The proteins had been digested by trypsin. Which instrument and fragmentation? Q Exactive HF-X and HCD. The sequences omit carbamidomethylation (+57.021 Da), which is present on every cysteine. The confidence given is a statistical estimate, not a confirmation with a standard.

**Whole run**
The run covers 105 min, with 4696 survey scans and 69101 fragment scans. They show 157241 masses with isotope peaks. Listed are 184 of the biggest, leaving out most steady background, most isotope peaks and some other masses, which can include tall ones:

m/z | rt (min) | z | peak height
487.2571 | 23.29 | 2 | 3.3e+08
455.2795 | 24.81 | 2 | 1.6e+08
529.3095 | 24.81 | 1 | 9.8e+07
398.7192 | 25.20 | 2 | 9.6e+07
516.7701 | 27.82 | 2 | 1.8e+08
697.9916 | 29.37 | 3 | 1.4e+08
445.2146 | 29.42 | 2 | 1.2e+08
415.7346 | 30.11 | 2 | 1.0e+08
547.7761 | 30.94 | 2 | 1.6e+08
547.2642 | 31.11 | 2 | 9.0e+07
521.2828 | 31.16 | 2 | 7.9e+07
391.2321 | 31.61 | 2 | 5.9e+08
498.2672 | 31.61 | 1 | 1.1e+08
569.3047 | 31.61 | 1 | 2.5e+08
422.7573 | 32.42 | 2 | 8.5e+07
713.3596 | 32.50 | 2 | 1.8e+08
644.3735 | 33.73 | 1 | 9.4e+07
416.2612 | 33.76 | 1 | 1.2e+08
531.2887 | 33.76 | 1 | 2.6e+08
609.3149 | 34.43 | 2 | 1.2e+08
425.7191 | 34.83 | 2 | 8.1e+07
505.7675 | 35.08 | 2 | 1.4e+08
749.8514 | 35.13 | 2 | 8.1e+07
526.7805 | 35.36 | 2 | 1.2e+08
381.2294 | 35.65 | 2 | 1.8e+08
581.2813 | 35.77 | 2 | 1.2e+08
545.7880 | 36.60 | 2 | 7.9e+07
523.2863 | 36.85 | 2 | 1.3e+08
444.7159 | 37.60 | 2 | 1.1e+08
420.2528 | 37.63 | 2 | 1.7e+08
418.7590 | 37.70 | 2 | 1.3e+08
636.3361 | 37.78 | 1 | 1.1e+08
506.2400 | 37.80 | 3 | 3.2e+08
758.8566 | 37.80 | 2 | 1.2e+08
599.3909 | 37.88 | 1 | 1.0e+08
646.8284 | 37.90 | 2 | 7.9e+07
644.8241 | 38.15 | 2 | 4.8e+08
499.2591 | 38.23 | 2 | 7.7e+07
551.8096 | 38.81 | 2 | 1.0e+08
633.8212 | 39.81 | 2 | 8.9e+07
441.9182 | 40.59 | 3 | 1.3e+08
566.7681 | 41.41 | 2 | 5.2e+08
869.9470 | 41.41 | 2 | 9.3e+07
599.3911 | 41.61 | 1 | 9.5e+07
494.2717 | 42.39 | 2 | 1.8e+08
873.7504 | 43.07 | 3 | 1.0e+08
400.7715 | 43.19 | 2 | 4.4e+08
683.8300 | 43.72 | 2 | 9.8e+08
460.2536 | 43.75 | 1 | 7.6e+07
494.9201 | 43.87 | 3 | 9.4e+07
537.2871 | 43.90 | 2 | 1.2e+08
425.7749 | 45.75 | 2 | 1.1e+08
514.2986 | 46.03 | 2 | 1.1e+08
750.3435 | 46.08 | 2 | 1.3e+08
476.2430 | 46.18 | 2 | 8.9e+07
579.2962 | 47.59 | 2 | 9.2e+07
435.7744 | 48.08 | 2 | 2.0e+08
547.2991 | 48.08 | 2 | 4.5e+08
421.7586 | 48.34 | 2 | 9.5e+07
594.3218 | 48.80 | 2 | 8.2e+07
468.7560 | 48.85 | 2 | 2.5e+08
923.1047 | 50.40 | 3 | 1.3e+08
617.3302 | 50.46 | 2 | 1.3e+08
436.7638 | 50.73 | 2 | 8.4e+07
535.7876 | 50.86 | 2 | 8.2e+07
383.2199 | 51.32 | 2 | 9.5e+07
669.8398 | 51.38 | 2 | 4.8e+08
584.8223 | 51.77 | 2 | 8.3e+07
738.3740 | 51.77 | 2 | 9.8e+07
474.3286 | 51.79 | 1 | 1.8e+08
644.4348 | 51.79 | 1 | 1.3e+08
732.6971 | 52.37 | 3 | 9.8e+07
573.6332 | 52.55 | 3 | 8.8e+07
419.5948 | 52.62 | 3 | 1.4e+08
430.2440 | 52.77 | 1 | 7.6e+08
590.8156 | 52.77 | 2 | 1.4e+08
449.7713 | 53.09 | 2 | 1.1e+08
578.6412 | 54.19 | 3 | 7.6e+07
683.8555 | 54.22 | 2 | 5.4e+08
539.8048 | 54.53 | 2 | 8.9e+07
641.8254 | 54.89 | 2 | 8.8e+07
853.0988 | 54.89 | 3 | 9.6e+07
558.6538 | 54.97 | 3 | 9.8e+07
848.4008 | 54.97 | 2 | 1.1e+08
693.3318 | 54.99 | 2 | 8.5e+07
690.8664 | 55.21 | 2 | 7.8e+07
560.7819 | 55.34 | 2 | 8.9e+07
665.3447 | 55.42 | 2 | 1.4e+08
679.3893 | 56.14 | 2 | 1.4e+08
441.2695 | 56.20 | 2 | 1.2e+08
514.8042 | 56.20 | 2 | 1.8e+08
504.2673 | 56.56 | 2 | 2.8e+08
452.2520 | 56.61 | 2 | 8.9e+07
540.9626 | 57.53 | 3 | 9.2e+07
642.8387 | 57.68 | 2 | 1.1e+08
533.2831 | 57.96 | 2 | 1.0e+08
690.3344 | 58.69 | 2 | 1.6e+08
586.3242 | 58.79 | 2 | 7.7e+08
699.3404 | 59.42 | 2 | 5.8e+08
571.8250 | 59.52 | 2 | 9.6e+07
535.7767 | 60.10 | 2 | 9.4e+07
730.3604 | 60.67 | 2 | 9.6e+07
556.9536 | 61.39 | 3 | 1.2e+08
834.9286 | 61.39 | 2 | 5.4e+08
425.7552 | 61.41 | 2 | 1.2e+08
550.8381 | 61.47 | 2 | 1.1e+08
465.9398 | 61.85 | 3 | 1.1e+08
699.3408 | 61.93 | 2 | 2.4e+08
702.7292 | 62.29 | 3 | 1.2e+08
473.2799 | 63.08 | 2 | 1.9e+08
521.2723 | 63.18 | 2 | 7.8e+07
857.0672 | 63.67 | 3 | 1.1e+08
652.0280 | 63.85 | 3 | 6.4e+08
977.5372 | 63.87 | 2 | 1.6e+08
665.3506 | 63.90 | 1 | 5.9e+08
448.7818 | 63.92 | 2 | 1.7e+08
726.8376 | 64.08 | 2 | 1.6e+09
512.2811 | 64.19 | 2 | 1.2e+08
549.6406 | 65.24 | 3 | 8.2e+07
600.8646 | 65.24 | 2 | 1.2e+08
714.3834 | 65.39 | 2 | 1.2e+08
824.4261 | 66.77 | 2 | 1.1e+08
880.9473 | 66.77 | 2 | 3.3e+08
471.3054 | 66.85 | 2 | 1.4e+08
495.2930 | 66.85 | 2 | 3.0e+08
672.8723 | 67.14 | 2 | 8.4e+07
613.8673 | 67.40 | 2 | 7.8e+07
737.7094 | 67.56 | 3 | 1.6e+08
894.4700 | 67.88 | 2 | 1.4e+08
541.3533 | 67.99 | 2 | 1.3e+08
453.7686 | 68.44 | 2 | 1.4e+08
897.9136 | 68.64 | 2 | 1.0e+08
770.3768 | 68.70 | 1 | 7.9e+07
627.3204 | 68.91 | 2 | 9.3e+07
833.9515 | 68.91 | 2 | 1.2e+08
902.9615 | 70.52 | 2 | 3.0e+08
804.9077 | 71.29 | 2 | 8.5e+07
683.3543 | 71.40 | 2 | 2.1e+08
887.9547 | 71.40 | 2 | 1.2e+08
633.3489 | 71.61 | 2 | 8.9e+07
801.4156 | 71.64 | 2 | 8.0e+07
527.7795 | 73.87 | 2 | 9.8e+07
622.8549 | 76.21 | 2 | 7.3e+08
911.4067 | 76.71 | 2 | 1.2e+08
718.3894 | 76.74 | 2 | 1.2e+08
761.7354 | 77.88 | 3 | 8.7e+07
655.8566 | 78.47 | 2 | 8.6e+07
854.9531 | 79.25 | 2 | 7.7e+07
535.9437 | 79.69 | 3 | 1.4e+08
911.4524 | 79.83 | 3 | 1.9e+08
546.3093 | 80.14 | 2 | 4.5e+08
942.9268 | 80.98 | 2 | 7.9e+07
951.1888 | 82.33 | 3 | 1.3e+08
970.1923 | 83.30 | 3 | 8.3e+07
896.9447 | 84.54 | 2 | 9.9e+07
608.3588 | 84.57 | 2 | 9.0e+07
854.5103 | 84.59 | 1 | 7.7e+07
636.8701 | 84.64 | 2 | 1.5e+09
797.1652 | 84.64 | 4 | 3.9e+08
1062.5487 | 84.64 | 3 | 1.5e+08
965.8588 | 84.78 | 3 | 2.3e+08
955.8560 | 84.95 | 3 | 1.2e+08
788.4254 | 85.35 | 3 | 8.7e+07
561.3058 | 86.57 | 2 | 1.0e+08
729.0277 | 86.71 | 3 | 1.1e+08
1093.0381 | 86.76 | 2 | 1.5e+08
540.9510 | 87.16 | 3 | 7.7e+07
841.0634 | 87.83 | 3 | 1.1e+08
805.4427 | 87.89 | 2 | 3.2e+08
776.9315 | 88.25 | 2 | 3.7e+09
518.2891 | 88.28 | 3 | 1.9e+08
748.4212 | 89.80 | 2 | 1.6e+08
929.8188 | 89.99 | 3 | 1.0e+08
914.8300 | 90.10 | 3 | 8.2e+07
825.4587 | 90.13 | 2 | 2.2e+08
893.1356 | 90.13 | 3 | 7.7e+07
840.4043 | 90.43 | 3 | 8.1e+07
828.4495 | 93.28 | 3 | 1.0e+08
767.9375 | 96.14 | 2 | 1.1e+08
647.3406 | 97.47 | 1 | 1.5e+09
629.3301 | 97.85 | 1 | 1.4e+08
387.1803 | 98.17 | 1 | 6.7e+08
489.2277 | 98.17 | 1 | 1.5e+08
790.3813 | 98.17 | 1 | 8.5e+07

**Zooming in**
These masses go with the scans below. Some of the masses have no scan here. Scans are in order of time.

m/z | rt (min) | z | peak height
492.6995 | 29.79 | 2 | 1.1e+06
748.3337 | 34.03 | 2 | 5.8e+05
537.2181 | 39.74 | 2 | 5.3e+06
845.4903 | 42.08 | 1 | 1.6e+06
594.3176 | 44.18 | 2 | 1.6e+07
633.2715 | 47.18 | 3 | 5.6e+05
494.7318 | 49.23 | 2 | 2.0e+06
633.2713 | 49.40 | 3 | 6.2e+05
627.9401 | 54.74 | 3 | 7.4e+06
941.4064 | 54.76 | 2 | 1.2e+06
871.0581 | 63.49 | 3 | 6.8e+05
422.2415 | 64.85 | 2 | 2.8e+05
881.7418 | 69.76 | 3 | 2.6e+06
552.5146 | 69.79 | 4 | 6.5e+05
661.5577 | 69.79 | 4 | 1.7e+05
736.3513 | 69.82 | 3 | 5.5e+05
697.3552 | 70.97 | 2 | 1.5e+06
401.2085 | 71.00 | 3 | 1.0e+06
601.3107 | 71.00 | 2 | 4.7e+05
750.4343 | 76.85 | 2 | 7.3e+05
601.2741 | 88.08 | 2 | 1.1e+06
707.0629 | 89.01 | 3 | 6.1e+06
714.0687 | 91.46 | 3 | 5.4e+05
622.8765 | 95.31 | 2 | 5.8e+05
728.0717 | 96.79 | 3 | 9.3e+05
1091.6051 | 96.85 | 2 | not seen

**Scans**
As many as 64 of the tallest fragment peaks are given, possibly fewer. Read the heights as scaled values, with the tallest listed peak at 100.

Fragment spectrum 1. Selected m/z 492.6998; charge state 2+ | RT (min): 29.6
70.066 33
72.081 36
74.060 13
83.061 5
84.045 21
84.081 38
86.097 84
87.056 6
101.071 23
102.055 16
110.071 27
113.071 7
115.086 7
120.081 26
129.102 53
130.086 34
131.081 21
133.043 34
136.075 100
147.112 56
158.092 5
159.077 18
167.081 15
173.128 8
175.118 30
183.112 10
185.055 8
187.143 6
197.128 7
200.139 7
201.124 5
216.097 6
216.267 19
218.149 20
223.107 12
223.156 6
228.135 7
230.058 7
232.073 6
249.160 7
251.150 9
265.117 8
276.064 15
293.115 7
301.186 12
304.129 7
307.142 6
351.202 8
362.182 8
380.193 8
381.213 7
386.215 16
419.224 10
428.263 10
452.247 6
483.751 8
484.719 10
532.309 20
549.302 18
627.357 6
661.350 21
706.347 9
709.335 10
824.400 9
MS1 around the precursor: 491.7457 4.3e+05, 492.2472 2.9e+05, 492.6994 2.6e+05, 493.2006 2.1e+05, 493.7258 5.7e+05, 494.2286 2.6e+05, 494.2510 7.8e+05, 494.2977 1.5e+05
Top hit: CDCPTGFK, firm
Peak labels:
147.11,y1+
129.10,y1-H2O+
84.08,Imm-K-NH3
133.04,a1+
130.09,y1-NH3+
70.07,Imm-P
120.08,Imm-F
549.30,y5+
276.06,b2+
74.06,Imm-T
709.34,y6+
351.20,y3+
452.25,y4+

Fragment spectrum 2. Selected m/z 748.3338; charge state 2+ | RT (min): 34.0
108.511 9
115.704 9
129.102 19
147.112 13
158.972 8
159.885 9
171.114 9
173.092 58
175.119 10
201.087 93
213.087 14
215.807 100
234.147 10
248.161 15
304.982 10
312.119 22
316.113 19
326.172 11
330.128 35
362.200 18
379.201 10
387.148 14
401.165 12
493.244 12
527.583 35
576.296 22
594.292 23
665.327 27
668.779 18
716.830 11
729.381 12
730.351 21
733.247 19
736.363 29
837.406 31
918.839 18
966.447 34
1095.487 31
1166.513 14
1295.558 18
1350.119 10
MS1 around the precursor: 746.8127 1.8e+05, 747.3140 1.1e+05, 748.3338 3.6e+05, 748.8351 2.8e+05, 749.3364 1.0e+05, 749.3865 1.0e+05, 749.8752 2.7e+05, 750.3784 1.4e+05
Top hit: none found

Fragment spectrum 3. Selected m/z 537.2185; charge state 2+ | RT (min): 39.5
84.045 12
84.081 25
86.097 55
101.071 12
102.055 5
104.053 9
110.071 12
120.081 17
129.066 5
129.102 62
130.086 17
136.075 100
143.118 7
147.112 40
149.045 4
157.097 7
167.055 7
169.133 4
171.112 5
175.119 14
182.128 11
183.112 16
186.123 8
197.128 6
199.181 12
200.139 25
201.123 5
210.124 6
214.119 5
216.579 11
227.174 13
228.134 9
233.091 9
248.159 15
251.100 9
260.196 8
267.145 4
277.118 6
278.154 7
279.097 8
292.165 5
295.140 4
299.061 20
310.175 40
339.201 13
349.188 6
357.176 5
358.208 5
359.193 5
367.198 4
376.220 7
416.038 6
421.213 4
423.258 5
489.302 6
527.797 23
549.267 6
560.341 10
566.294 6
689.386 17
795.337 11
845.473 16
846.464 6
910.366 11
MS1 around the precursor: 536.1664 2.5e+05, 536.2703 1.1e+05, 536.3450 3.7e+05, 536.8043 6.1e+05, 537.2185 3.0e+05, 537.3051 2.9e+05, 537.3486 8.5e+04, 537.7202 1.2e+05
Top hit: YDDMAEAMK, firm
Peak labels:
136.08,Imm-Y
129.10,y1-H2O+
147.11,y1+
84.08,Imm-K-NH3
130.09,y1-NH3+
84.05,Imm-E-H2O
795.34,y7+
910.37,y8+
251.10,a2+
104.05,Imm-M
279.10,b2+
278.15,y2+
549.27,y5+
349.19,y3+
102.06,Imm-E

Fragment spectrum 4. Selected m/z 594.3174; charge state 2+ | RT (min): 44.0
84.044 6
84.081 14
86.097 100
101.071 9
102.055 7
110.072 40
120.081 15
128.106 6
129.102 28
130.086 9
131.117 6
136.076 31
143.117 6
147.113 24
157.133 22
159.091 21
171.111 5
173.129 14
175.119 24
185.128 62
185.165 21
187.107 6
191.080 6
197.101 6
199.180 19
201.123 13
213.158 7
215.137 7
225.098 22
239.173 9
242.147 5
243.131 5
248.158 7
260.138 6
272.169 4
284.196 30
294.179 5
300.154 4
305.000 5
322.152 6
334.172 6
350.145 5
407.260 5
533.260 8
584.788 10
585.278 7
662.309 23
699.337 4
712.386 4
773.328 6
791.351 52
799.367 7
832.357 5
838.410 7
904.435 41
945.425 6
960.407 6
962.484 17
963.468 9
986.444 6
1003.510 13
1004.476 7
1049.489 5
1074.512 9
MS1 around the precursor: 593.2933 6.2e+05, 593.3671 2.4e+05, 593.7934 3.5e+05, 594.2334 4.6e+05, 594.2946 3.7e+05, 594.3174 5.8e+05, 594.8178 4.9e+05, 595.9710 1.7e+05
Top hit: LAVIEEETQR, firm
Peak labels:
86.10,Imm-L/I
185.13,b2+
791.35,y6+
904.44,y7+
284.20,b3+
175.12,y1+
662.31,y5+
157.13,a2+
185.17,int(VI-CO)
1003.51,y8+
101.07,Imm-Q
213.16,int(VI)
102.06,Imm-E
215.14,int(IE-CO)
84.04,Imm-E-H2O
143.12,int(AV-CO)
243.13,int(IE)
171.11,int(AV)

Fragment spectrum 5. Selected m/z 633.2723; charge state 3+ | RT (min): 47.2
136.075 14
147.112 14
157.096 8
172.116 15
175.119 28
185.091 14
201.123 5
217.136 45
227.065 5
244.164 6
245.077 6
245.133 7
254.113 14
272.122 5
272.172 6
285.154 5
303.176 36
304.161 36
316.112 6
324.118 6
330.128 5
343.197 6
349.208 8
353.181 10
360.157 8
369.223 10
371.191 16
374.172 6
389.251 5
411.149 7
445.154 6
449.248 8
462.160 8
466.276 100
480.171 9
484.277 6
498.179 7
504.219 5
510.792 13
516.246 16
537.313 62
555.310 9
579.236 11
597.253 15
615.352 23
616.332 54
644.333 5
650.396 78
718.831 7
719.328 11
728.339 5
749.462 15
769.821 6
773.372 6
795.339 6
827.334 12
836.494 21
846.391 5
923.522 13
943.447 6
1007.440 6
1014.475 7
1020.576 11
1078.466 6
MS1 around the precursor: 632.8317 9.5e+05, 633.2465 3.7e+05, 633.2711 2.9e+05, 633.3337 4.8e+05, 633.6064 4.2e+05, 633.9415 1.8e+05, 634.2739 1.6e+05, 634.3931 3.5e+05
Top hit: MLDAEEMASM(+15.99)EKPDER, firm
Peak labels:
217.14,a2+
304.16,y2+
175.12,y1+
516.25,y4+
827.33,y14++
360.16,b3+
245.13,b2+
1014.48,y9-CH4SO+
1078.47,y9+
943.45,y8-CH4SO+
795.34,y14-CH4SO++
1007.44,y8+
769.82,y13++
773.37,y6+
504.22,y8++
644.33,y5+

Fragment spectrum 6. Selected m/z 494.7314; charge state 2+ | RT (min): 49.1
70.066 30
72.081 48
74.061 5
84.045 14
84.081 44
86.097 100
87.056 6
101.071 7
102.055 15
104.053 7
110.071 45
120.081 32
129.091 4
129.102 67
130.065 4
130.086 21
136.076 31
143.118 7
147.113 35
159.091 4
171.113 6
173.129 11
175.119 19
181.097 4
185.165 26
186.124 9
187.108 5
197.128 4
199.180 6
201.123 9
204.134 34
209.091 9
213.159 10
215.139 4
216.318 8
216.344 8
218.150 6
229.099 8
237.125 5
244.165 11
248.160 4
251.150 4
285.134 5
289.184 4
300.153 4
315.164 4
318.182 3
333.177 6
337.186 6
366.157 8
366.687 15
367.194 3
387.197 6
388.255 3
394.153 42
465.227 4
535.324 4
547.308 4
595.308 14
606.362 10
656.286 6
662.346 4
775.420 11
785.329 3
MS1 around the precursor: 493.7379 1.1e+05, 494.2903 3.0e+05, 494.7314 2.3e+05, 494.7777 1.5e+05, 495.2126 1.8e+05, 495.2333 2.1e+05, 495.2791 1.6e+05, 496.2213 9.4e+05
Top hit: none found

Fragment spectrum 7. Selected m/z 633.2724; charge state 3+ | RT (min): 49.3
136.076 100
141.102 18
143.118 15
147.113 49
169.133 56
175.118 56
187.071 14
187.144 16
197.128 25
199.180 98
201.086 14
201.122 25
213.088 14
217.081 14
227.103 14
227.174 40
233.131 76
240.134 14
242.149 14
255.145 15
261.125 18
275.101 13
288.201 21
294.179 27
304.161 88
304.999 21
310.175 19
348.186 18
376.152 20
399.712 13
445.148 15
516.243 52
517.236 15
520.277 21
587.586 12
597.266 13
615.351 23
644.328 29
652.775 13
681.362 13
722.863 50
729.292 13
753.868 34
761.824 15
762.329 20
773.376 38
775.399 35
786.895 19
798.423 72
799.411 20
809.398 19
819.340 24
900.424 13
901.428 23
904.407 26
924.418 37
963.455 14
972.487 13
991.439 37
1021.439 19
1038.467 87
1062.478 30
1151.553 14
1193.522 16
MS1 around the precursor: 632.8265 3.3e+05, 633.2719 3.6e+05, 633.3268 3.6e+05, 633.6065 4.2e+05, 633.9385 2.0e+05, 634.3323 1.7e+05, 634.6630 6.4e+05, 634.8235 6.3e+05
Same precursor as scan 5, but 2 min later. A modification may sit on another residue here, which would move the fragments between the two sites. Recurring here: that scan's y1+, y2+, y4+, y5+ and y6+.
Top hit: M(+15.99)LDAEEMASMEKPDER, firm
Peak labels:
304.16,y2+
233.13,a2+
175.12,y1+
516.24,y4+
773.38,y6+
991.44,y8+
1062.48,y9+
644.33,y5+
904.41,y7+
197.13,b2-CH4SO+
819.34,y14++
376.15,b3+
762.33,y13++ 13C
261.13,b2+
1193.52,y10+
761.82,y13++
597.27,y10++
652.78,y11-H2O++

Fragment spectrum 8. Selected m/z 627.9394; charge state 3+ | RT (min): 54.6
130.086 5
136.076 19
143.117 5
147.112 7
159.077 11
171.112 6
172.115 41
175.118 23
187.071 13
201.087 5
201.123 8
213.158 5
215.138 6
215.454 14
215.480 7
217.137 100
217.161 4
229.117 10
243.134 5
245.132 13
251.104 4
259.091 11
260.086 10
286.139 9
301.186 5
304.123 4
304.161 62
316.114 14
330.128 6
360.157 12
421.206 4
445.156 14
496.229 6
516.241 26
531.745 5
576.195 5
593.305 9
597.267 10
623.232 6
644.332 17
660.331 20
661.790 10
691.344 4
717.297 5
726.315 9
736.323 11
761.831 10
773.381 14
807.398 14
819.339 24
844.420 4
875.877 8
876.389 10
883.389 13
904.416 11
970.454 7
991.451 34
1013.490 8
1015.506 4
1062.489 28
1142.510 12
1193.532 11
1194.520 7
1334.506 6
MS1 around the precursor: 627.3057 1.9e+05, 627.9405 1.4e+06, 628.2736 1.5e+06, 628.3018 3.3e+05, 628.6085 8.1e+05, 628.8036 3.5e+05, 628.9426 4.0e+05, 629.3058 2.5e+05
Compared with scan 5, the neutral mass is about 16.00 Da lighter. The peaks in common include scan 5's b2+, b3+, y1+, y2+, y4+, y5+ and y6+. Shifted by that mass, divided by the ion's charge: that scan's y8+ to 991.45, y8++ to 496.23, y9+ to 1062.49, y13++ to 761.83, y14++ to 819.34.
Top hit: MLDAEEMASMEKPDER, firm
Peak labels:
217.14,a2+
304.16,y2+
991.45,y8+
1062.49,y9+
516.24,y4+
819.34,y14++
175.12,y1+
644.33,y5+
316.11,int(DAE)
773.38,y6+
445.16,int(DAEE)
187.07,int(DA)
245.13,b2+
360.16,b3+
904.42,y7+
259.09,int(EE)
1193.53,y10+
159.08,int(AS)
597.27,y10++
761.83,y13++
661.79,y11++
229.12,int(LD)
726.32,y12++
875.88,y15++
201.12,int(LD-CO)
496.23,y8++
330.13,int(AEE)
717.30,y12-H2O++
201.09,int(AE)
531.75,y9++

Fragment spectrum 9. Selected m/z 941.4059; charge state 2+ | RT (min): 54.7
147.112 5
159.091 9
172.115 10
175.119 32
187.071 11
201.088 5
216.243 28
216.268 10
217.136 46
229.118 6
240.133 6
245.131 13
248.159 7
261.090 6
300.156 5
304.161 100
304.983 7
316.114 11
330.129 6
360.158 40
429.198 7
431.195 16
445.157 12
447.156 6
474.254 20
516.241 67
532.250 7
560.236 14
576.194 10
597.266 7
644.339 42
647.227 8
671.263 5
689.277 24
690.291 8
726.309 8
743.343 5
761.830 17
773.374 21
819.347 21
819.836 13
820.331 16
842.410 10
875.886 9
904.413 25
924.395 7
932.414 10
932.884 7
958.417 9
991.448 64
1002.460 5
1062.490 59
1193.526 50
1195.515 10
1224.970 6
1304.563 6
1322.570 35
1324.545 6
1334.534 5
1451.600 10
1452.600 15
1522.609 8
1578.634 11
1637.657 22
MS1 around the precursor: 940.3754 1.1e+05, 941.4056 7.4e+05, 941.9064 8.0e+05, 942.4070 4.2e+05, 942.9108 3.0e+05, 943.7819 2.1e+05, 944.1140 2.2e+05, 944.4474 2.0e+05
Same neutral mass as scan 8, at another charge and at about the same time. The peaks in common include that scan's y8+, y9+, y10+, y10++, y12++, y13++, y14++ and y15++.
Top hit: MLDAEEMASMEKPDER, firm
Peak labels:
304.16,y2+
516.24,y4+
991.45,y8+
1062.49,y9+
1193.53,y10+
217.14,a2+
644.34,y5+
360.16,b3+
1322.57,y11+
175.12,y1+
904.41,y7+
689.28,b6+
1637.66,y14+
819.35,y14++
773.37,y6+
761.83,y13++
820.33,b7+
431.20,b4+
1452.60,y12+ 13C
560.24,b5+
245.13,b2+
445.16,int(DAEE)
1578.63,b14+
187.07,int(DA)
316.11,int(DAE)
1451.60,y12+
875.89,y15++
726.31,y12++
597.27,y10++
429.20,int(LDAE)
932.88,precursor-NH3++
261.09,int(EM)
1304.56,y11-H2O+
330.13,int(AEE)
229.12,int(LD)
671.26,b6-H2O+
300.16,int(LDA)
201.09,int(AE)

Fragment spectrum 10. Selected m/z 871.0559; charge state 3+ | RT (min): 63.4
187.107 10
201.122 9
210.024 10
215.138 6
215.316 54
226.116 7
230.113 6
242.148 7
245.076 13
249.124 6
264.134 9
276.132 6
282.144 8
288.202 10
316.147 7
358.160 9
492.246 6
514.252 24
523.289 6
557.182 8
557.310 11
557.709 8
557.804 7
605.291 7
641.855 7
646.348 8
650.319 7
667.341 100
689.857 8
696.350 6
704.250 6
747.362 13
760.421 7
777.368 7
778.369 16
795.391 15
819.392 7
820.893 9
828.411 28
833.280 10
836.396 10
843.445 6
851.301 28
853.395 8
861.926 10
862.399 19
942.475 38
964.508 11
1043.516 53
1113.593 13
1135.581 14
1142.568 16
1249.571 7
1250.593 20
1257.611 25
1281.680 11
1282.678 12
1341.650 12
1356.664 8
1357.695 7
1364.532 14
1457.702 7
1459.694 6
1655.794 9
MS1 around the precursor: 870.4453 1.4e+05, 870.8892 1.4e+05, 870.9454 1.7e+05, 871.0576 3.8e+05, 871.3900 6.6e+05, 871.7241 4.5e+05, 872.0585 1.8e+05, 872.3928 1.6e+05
Top hit: unidentified

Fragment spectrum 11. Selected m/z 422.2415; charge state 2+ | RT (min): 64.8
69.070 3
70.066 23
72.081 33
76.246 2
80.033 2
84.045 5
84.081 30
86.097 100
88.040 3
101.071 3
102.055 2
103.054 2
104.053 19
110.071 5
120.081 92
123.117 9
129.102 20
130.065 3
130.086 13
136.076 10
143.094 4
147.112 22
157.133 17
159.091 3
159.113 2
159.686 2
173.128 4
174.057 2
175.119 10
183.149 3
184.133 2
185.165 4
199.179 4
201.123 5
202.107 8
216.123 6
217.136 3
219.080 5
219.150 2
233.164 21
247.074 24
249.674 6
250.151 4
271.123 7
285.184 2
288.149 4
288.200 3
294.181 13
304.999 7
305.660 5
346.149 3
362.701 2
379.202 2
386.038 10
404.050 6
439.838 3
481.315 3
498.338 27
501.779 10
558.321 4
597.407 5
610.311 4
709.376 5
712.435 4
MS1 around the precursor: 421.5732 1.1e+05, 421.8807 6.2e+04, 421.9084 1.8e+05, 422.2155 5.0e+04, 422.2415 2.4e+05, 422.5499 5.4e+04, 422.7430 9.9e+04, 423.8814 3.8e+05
Top hit: MDVPLLR, firm
Peak labels:
86.10,Imm-L/I
72.08,Imm-V
498.34,y4+
247.07,b2+
70.07,Imm-P
104.05,Imm-M
175.12,y1+
249.67,y4++
597.41,y5+
219.08,a2+
712.44,y6+
288.20,y2+
481.32,y4-NH3+
88.04,Imm-D

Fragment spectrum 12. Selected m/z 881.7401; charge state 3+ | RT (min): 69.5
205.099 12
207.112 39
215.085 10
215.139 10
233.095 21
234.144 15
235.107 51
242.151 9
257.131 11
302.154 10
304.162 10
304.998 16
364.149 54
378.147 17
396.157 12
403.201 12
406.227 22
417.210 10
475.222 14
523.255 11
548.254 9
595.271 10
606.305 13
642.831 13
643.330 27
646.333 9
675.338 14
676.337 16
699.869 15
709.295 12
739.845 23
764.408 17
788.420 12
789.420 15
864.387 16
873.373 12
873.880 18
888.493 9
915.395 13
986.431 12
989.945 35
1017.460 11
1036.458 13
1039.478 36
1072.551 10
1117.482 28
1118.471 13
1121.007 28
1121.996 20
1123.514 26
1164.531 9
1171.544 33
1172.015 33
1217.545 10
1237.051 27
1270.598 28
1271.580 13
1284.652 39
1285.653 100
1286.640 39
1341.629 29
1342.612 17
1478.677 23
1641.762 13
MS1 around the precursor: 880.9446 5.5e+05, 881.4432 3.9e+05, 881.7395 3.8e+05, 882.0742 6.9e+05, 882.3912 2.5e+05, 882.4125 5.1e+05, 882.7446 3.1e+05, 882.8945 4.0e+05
Top hit: AVMTYVSSYYHAFSSSQQAETASK, firm
Peak labels:
1039.48,y19++
989.95,y18++
1171.54,y21++
1341.63,y13+
1121.01,y20++
1270.60,y12+
1237.05,y22++
1123.51,y11+
1478.68,y14+
739.85,y14++
406.23,y4+
378.15,int(MTY-H2O)
234.14,y2+
606.31,y6+
1641.76,y15+
403.20,b4+
396.16,int(MTY)
302.15,b3+
548.25,b5-H2O+
Further peaks fit a co-eluting peptide: AYELPDGQVITVGNER/2 at m/z 880.94, with b2+ 235.11, y2+ 304.16, b3+ 364.15, y4+ 475.22, y6+ 675.34, y7+ 788.42, y12+ 1284.65

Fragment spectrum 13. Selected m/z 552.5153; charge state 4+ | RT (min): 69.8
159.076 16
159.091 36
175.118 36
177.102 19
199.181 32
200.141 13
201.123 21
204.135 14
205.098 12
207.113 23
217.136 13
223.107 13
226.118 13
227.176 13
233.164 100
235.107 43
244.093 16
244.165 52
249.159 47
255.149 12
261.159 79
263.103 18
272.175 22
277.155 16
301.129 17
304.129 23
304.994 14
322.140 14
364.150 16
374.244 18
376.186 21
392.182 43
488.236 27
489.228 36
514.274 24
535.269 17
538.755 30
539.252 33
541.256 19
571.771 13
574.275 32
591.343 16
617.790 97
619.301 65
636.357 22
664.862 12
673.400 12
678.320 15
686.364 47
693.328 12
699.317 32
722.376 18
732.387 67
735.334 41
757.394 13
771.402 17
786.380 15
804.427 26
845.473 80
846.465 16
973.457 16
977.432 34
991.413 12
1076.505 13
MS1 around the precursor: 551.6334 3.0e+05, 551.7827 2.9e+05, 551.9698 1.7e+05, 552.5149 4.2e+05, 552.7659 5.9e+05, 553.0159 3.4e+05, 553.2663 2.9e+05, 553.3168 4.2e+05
Top hit: YLDFLSAYSAVNQGHCHPK, firm
Peak labels:
617.79,y11++
244.17,y2+
249.16,a2+
392.18,b3+
735.33,y6+
489.23,y8++
977.43,y8+
539.25,b4+
574.28,y10++
699.32,y12++
538.76,y9++
304.13,int(SAY-H2O)
376.19,int(LDF)
541.26,y4+
277.16,b2+
973.46,b8+
678.32,y5+
322.14,int(SAY)
1076.51,y9+

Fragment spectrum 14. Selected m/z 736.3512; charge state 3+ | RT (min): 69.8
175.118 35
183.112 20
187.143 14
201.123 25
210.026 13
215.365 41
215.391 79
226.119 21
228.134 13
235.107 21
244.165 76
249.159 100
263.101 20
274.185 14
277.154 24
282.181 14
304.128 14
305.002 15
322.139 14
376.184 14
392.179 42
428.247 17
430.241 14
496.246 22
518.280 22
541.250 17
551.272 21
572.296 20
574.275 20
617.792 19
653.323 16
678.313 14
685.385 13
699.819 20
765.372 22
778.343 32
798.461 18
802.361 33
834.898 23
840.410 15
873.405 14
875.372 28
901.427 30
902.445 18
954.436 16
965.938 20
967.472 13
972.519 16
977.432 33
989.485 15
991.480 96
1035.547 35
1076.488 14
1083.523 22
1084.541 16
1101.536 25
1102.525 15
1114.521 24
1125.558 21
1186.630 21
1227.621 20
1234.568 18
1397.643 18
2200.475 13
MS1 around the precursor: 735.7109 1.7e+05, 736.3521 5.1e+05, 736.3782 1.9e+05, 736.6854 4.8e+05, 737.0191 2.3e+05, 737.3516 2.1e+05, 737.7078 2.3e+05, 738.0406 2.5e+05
Same neutral mass as scan 13, in a different charge state and at about the same time. Shared peaks include that scan's b3+, y2+, y4+, y5+, y8+, y9+, y10++ and y11++.
Top hit: YLDFLSAYSAVNQGHCHPK, firm
Peak labels:
249.16,a2+
244.17,y2+
392.18,b3+
977.43,y8+
778.34,y14++
277.15,b2+
834.90,y15++
965.94,y17++
574.28,y10++
617.79,y11++
1234.57,y11+
1397.64,y12+
541.25,y4+
678.31,y5+
376.18,int(LDF)
322.14,int(SAY)
304.13,int(SAY-H2O)
1076.49,y9+

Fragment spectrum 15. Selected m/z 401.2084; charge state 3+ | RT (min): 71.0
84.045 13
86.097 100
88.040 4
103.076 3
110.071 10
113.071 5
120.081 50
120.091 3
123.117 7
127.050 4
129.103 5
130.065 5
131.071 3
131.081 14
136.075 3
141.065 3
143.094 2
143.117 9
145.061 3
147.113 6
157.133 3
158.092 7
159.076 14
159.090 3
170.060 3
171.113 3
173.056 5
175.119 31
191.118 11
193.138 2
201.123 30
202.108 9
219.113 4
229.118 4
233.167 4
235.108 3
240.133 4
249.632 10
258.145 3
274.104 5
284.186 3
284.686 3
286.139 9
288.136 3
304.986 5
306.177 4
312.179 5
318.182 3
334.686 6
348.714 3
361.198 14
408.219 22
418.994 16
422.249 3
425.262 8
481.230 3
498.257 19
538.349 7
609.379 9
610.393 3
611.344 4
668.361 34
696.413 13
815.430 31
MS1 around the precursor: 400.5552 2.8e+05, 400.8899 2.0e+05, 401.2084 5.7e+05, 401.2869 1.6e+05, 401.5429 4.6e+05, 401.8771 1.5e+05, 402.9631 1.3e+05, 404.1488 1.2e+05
Top hit: TGDIFGIHWR, firm
Peak labels:
86.10,Imm-L/I
120.08,Imm-F
668.36,y5+
815.43,y6+
175.12,y1+
201.12,int(DI-CO)
408.22,y6++
498.26,y3+
159.08,b2+
131.08,a2+
361.20,y2+
110.07,Imm-H
249.63,y3++
286.14,int(GDI)
143.12,int(GI-CO)
158.09,y1-NH3+
334.69,y5++
274.10,b3+
173.06,int(GD)
229.12,int(DI)
611.34,y4+
88.04,Imm-D
306.18,y4++
171.11,int(GI)
145.06,int(GD-CO)
141.07,b2-H2O+
318.18,int(IFG)
159.09,Imm-W
481.23,y3-NH3+

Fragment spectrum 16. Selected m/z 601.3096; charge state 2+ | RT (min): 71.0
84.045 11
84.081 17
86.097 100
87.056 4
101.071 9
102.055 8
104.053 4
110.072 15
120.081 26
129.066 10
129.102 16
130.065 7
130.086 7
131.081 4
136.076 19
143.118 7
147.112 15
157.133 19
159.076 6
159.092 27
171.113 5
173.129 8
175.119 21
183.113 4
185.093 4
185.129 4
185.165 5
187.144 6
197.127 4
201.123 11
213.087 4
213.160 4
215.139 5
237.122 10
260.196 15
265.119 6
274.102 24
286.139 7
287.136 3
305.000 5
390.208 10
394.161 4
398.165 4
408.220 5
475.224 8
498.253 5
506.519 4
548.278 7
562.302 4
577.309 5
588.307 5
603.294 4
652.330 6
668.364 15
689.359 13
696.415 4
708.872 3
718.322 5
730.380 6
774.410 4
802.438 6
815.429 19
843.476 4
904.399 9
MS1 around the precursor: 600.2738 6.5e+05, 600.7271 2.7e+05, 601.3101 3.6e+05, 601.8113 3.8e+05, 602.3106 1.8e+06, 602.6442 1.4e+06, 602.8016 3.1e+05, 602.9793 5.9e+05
The same neutral mass as scan 15, at another charge and at about the same time. Shared peaks include scan 15's b2+, b3+, y1+, y3+, y5+, y6+ and y6++.
Top hit: TGDIFGIHWR, firm
Peak labels:
86.10,Imm-L/I
159.09,Imm-W
120.08,Imm-F
274.10,b3+
175.12,y1+
815.43,y6+
668.36,y5+
110.07,Imm-H
143.12,int(GI-CO)
286.14,int(GDI)
159.08,b2+
171.11,int(GI)
498.25,y3+
408.22,y6++
131.08,a2+

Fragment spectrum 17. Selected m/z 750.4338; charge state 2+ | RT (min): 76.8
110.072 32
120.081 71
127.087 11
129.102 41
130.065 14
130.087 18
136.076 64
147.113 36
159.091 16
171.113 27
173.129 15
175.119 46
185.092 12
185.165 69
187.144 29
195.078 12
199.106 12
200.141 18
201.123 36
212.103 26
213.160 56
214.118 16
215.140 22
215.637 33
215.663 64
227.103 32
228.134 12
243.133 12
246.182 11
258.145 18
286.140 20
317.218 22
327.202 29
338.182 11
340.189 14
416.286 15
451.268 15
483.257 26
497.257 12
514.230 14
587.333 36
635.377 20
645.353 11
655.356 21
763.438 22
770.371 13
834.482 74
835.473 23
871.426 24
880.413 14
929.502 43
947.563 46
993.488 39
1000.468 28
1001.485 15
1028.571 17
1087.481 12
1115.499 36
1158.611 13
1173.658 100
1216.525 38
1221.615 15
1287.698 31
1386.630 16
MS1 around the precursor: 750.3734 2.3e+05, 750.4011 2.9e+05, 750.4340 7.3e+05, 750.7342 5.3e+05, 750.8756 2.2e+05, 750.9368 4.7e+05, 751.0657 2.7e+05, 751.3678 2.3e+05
Top hit: IVNPEIAQAILYR, firm
Peak labels:
1173.66,y10+
834.48,y7+
185.17,a2+
136.08,Imm-Y
213.16,b2+
947.56,y8+
175.12,y1+
587.33,y10++
1287.70,y11+
327.20,b3+
763.44,y6+
451.27,y3+
340.19,int(PEI)
338.18,y2+
Further peaks fit a co-eluting peptide: IGLTDETDYFGLR/2 at m/z 750.37, with b2+ 171.11, y5+ 655.36, y7+ 871.43, y8+ 1000.47, y9+ 1115.50

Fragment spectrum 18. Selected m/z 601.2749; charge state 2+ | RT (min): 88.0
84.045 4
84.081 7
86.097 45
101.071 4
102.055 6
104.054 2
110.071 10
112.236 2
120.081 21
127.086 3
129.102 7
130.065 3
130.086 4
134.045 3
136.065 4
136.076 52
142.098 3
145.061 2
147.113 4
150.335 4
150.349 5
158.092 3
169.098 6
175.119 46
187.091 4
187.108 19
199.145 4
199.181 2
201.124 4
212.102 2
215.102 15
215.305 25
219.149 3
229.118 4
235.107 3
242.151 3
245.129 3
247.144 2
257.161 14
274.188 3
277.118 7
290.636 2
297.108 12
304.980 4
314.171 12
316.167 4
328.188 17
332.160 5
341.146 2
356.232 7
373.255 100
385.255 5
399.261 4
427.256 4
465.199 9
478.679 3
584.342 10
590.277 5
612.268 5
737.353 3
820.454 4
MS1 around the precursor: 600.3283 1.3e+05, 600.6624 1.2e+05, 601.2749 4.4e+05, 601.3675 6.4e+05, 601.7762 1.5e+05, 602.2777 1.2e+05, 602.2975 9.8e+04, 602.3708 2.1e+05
Top hit: DVVFEFPAYD, fair
Peak labels:
136.08,Imm-Y
120.08,Imm-F
187.11,a2+
215.10,b2+
314.17,b3+
297.11,y2+
465.20,y4+
102.06,Imm-E
590.28,b5+
612.27,y5+
332.16,int(PAY)
84.05,Imm-E-H2O
316.17,int(FPA)
134.05,y1+
737.35,b6+

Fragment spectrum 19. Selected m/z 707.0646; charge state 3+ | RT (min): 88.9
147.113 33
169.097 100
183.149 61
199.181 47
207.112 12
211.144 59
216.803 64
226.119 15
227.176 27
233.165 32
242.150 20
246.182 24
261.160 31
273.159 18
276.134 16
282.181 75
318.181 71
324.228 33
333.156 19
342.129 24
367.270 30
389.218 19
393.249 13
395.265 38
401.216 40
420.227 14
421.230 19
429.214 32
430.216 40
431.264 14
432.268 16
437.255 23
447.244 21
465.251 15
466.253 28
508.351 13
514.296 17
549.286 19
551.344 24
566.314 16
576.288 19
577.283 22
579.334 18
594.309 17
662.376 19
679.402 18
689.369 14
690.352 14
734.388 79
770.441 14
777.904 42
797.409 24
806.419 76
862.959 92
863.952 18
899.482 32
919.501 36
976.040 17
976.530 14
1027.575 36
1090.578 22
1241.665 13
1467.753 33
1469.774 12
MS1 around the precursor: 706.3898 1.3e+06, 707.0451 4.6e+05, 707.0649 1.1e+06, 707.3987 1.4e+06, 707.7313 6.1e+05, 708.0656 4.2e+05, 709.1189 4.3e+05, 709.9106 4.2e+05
Top hit: none found

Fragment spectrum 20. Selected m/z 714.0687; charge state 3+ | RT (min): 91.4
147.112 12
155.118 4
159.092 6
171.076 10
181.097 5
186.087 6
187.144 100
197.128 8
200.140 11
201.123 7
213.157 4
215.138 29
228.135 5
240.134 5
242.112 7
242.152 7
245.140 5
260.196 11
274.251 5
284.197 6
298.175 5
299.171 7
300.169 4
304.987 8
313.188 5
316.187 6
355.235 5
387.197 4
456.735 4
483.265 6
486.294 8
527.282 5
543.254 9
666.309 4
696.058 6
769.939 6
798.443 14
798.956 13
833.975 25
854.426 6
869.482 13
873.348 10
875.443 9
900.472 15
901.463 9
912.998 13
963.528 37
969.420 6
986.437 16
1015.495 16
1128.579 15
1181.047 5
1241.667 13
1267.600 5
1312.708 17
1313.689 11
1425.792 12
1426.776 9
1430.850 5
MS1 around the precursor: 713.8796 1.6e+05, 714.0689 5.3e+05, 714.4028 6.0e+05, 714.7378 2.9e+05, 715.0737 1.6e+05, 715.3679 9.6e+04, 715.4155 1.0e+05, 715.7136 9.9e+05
Top hit: TLTSAAGILALLDEREPELK, firm
Peak labels:
187.14,a2+
963.53,y18++
215.14,b2+
833.98,y15++
1312.71,y11+
1015.50,y8+
1128.58,y9+
900.47,y7+
798.44,y14++
1241.67,y10+
869.48,y16++
913.00,y17++
1425.79,y12+
147.11,y1+
260.20,y2+
486.29,y4+
197.13,b2-H2O+
299.17,y5-H2O++
316.19,b3+
769.94,y13++
284.20,int(GIL)
527.28,b6-H2O+
355.24,int(AGIL)
298.18,b3-H2O+
313.19,int(AAGI)

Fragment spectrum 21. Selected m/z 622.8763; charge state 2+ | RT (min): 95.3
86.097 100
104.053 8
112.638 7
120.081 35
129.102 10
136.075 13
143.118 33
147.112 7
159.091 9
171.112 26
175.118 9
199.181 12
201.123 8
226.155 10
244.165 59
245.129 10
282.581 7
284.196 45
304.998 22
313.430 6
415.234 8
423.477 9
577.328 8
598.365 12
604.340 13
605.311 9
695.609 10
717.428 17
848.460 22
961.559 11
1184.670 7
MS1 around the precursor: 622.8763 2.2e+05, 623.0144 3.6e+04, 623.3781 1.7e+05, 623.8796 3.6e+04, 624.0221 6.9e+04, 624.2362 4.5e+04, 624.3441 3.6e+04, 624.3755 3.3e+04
Top hit: GILLMLFGGVPK, firm
Peak labels:
86.10,Imm-L/I
244.17,y2+
284.20,b3+
120.08,Imm-F
143.12,a2+
171.11,b2+
848.46,y8+
717.43,y7+
604.34,y6+
961.56,y9+
245.13,int(LM)
129.10,y1-H2O+
226.16,y2-H2O+
104.05,Imm-M
147.11,y1+

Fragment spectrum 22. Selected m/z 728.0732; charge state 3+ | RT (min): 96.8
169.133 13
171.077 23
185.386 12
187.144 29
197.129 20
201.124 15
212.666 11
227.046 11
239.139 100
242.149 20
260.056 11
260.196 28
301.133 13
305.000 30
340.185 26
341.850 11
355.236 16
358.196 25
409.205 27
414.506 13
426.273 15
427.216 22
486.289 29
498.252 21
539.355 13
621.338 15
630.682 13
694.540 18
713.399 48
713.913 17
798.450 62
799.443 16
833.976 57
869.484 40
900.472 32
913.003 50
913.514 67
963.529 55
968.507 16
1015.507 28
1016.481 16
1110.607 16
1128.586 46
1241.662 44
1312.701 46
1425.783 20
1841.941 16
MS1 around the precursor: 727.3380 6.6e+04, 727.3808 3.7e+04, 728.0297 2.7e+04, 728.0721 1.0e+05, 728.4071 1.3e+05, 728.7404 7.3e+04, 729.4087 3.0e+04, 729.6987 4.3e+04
Compared with scan 20, this peptide measures about 42.01 Da heavier. The peaks in common include that scan's y10+, y11+, y12+, y14++, y15++, y16++, y17++ and y18++. Shifted by that mass: scan 20's b3+ to 358.20.
Top hit: (+42.01)-TLTSAAGILALLDEREPELK, firm
Peak labels:
239.14,b2-H2O+
798.45,y14++
833.98,y15++
963.53,y18++
913.00,y17++
713.40,y12++
1128.59,y9+
1312.70,y11+
1241.66,y10+
869.48,y16++
900.47,y7+
486.29,y4+
1015.51,y8+
260.20,y2+
340.19,b3-H2O+
358.20,b3+
427.22,b4-H2O+
498.25,b5-H2O+
1425.78,y12+
242.15,int(AGI)
621.34,y10++

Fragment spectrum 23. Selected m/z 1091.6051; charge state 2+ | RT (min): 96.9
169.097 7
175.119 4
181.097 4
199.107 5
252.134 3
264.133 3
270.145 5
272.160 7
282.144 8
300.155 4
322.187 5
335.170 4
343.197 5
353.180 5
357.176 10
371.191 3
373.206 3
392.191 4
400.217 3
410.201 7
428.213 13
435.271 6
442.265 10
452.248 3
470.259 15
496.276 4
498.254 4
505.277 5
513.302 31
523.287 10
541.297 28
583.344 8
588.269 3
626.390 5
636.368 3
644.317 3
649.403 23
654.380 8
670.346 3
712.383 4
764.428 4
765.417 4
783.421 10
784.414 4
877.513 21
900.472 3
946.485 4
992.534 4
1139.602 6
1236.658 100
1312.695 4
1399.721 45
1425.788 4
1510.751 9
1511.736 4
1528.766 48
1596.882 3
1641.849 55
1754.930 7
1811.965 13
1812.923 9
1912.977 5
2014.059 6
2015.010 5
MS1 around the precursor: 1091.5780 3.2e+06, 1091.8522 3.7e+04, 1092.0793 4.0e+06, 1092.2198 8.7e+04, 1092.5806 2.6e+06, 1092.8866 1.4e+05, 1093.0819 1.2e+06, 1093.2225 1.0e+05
Same neutral mass as scan 22, in a different charge state and at about the same time. Shared peaks include scan 22's y7+, y11+ and y12+.
Top hit: (+42.01)-TLTSAAGILALLDEREPELK, tentative
Peak labels:
498.25,b5-H2O+
1425.79,y12+
1312.70,y11+
900.47,y7+
644.32,b7+
Further peaks fit a co-eluting peptide: APTTGIIEYPFDLDTIIFR/2 at m/z 1091.58, with b2+ 169.10, y1+ 175.12, b3+ 270.15, y2+ 322.19, b4+ 371.19, b5+ 428.21, y3+ 435.27, b6+ 541.30, y5+ 649.40, b7+ 654.38, y6+ 764.43, b8+ 783.42, y7+ 877.51, b9+ 946.49, y9+ 1139.60, y10+ 1236.66, y11+ 1399.72, y12+ 1528.77, y13+ 1641.85, y14+ 1754.93, y15+ 1811.97, y17+ 2014.06

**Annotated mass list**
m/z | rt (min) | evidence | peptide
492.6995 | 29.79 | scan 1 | CDCPTGFK
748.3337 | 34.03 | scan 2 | unassigned
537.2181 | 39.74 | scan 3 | YDDMAEAMK
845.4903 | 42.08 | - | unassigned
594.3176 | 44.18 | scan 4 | LAVIEEETQR
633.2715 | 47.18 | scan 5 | MLDAEEMASM(+15.99)EKPDER
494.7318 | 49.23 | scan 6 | unassigned
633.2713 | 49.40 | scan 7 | M(+15.99)LDAEEMASMEKPDER
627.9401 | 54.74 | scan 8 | MLDAEEMASMEKPDER
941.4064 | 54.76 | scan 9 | MLDAEEMASMEKPDER
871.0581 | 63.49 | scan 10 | unassigned
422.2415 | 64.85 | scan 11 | MDVPLLR
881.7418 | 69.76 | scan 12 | AVMTYVSSYYHAFSSSQQAETASK
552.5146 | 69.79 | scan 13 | YLDFLSAYSAVNQGHCHPK
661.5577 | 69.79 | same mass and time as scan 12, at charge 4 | AVMTYVSSYYHAFSSSQQAETASK
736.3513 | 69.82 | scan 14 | YLDFLSAYSAVNQGHCHPK
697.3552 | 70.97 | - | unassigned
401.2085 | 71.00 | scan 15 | TGDIFGIHWR
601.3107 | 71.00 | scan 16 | TGDIFGIHWR
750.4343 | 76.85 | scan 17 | IVNPEIAQAILYR
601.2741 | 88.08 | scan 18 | DVVFEFPAYD (uncertain)
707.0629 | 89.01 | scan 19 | unassigned
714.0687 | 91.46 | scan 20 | TLTSAAGILALLDEREPELK
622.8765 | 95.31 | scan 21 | GILLMLFGGVPK
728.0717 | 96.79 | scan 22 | (+42.01)-TLTSAAGILALLDEREPELK
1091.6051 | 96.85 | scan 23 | (+42.01)-TLTSAAGILALLDEREPELK (uncertain)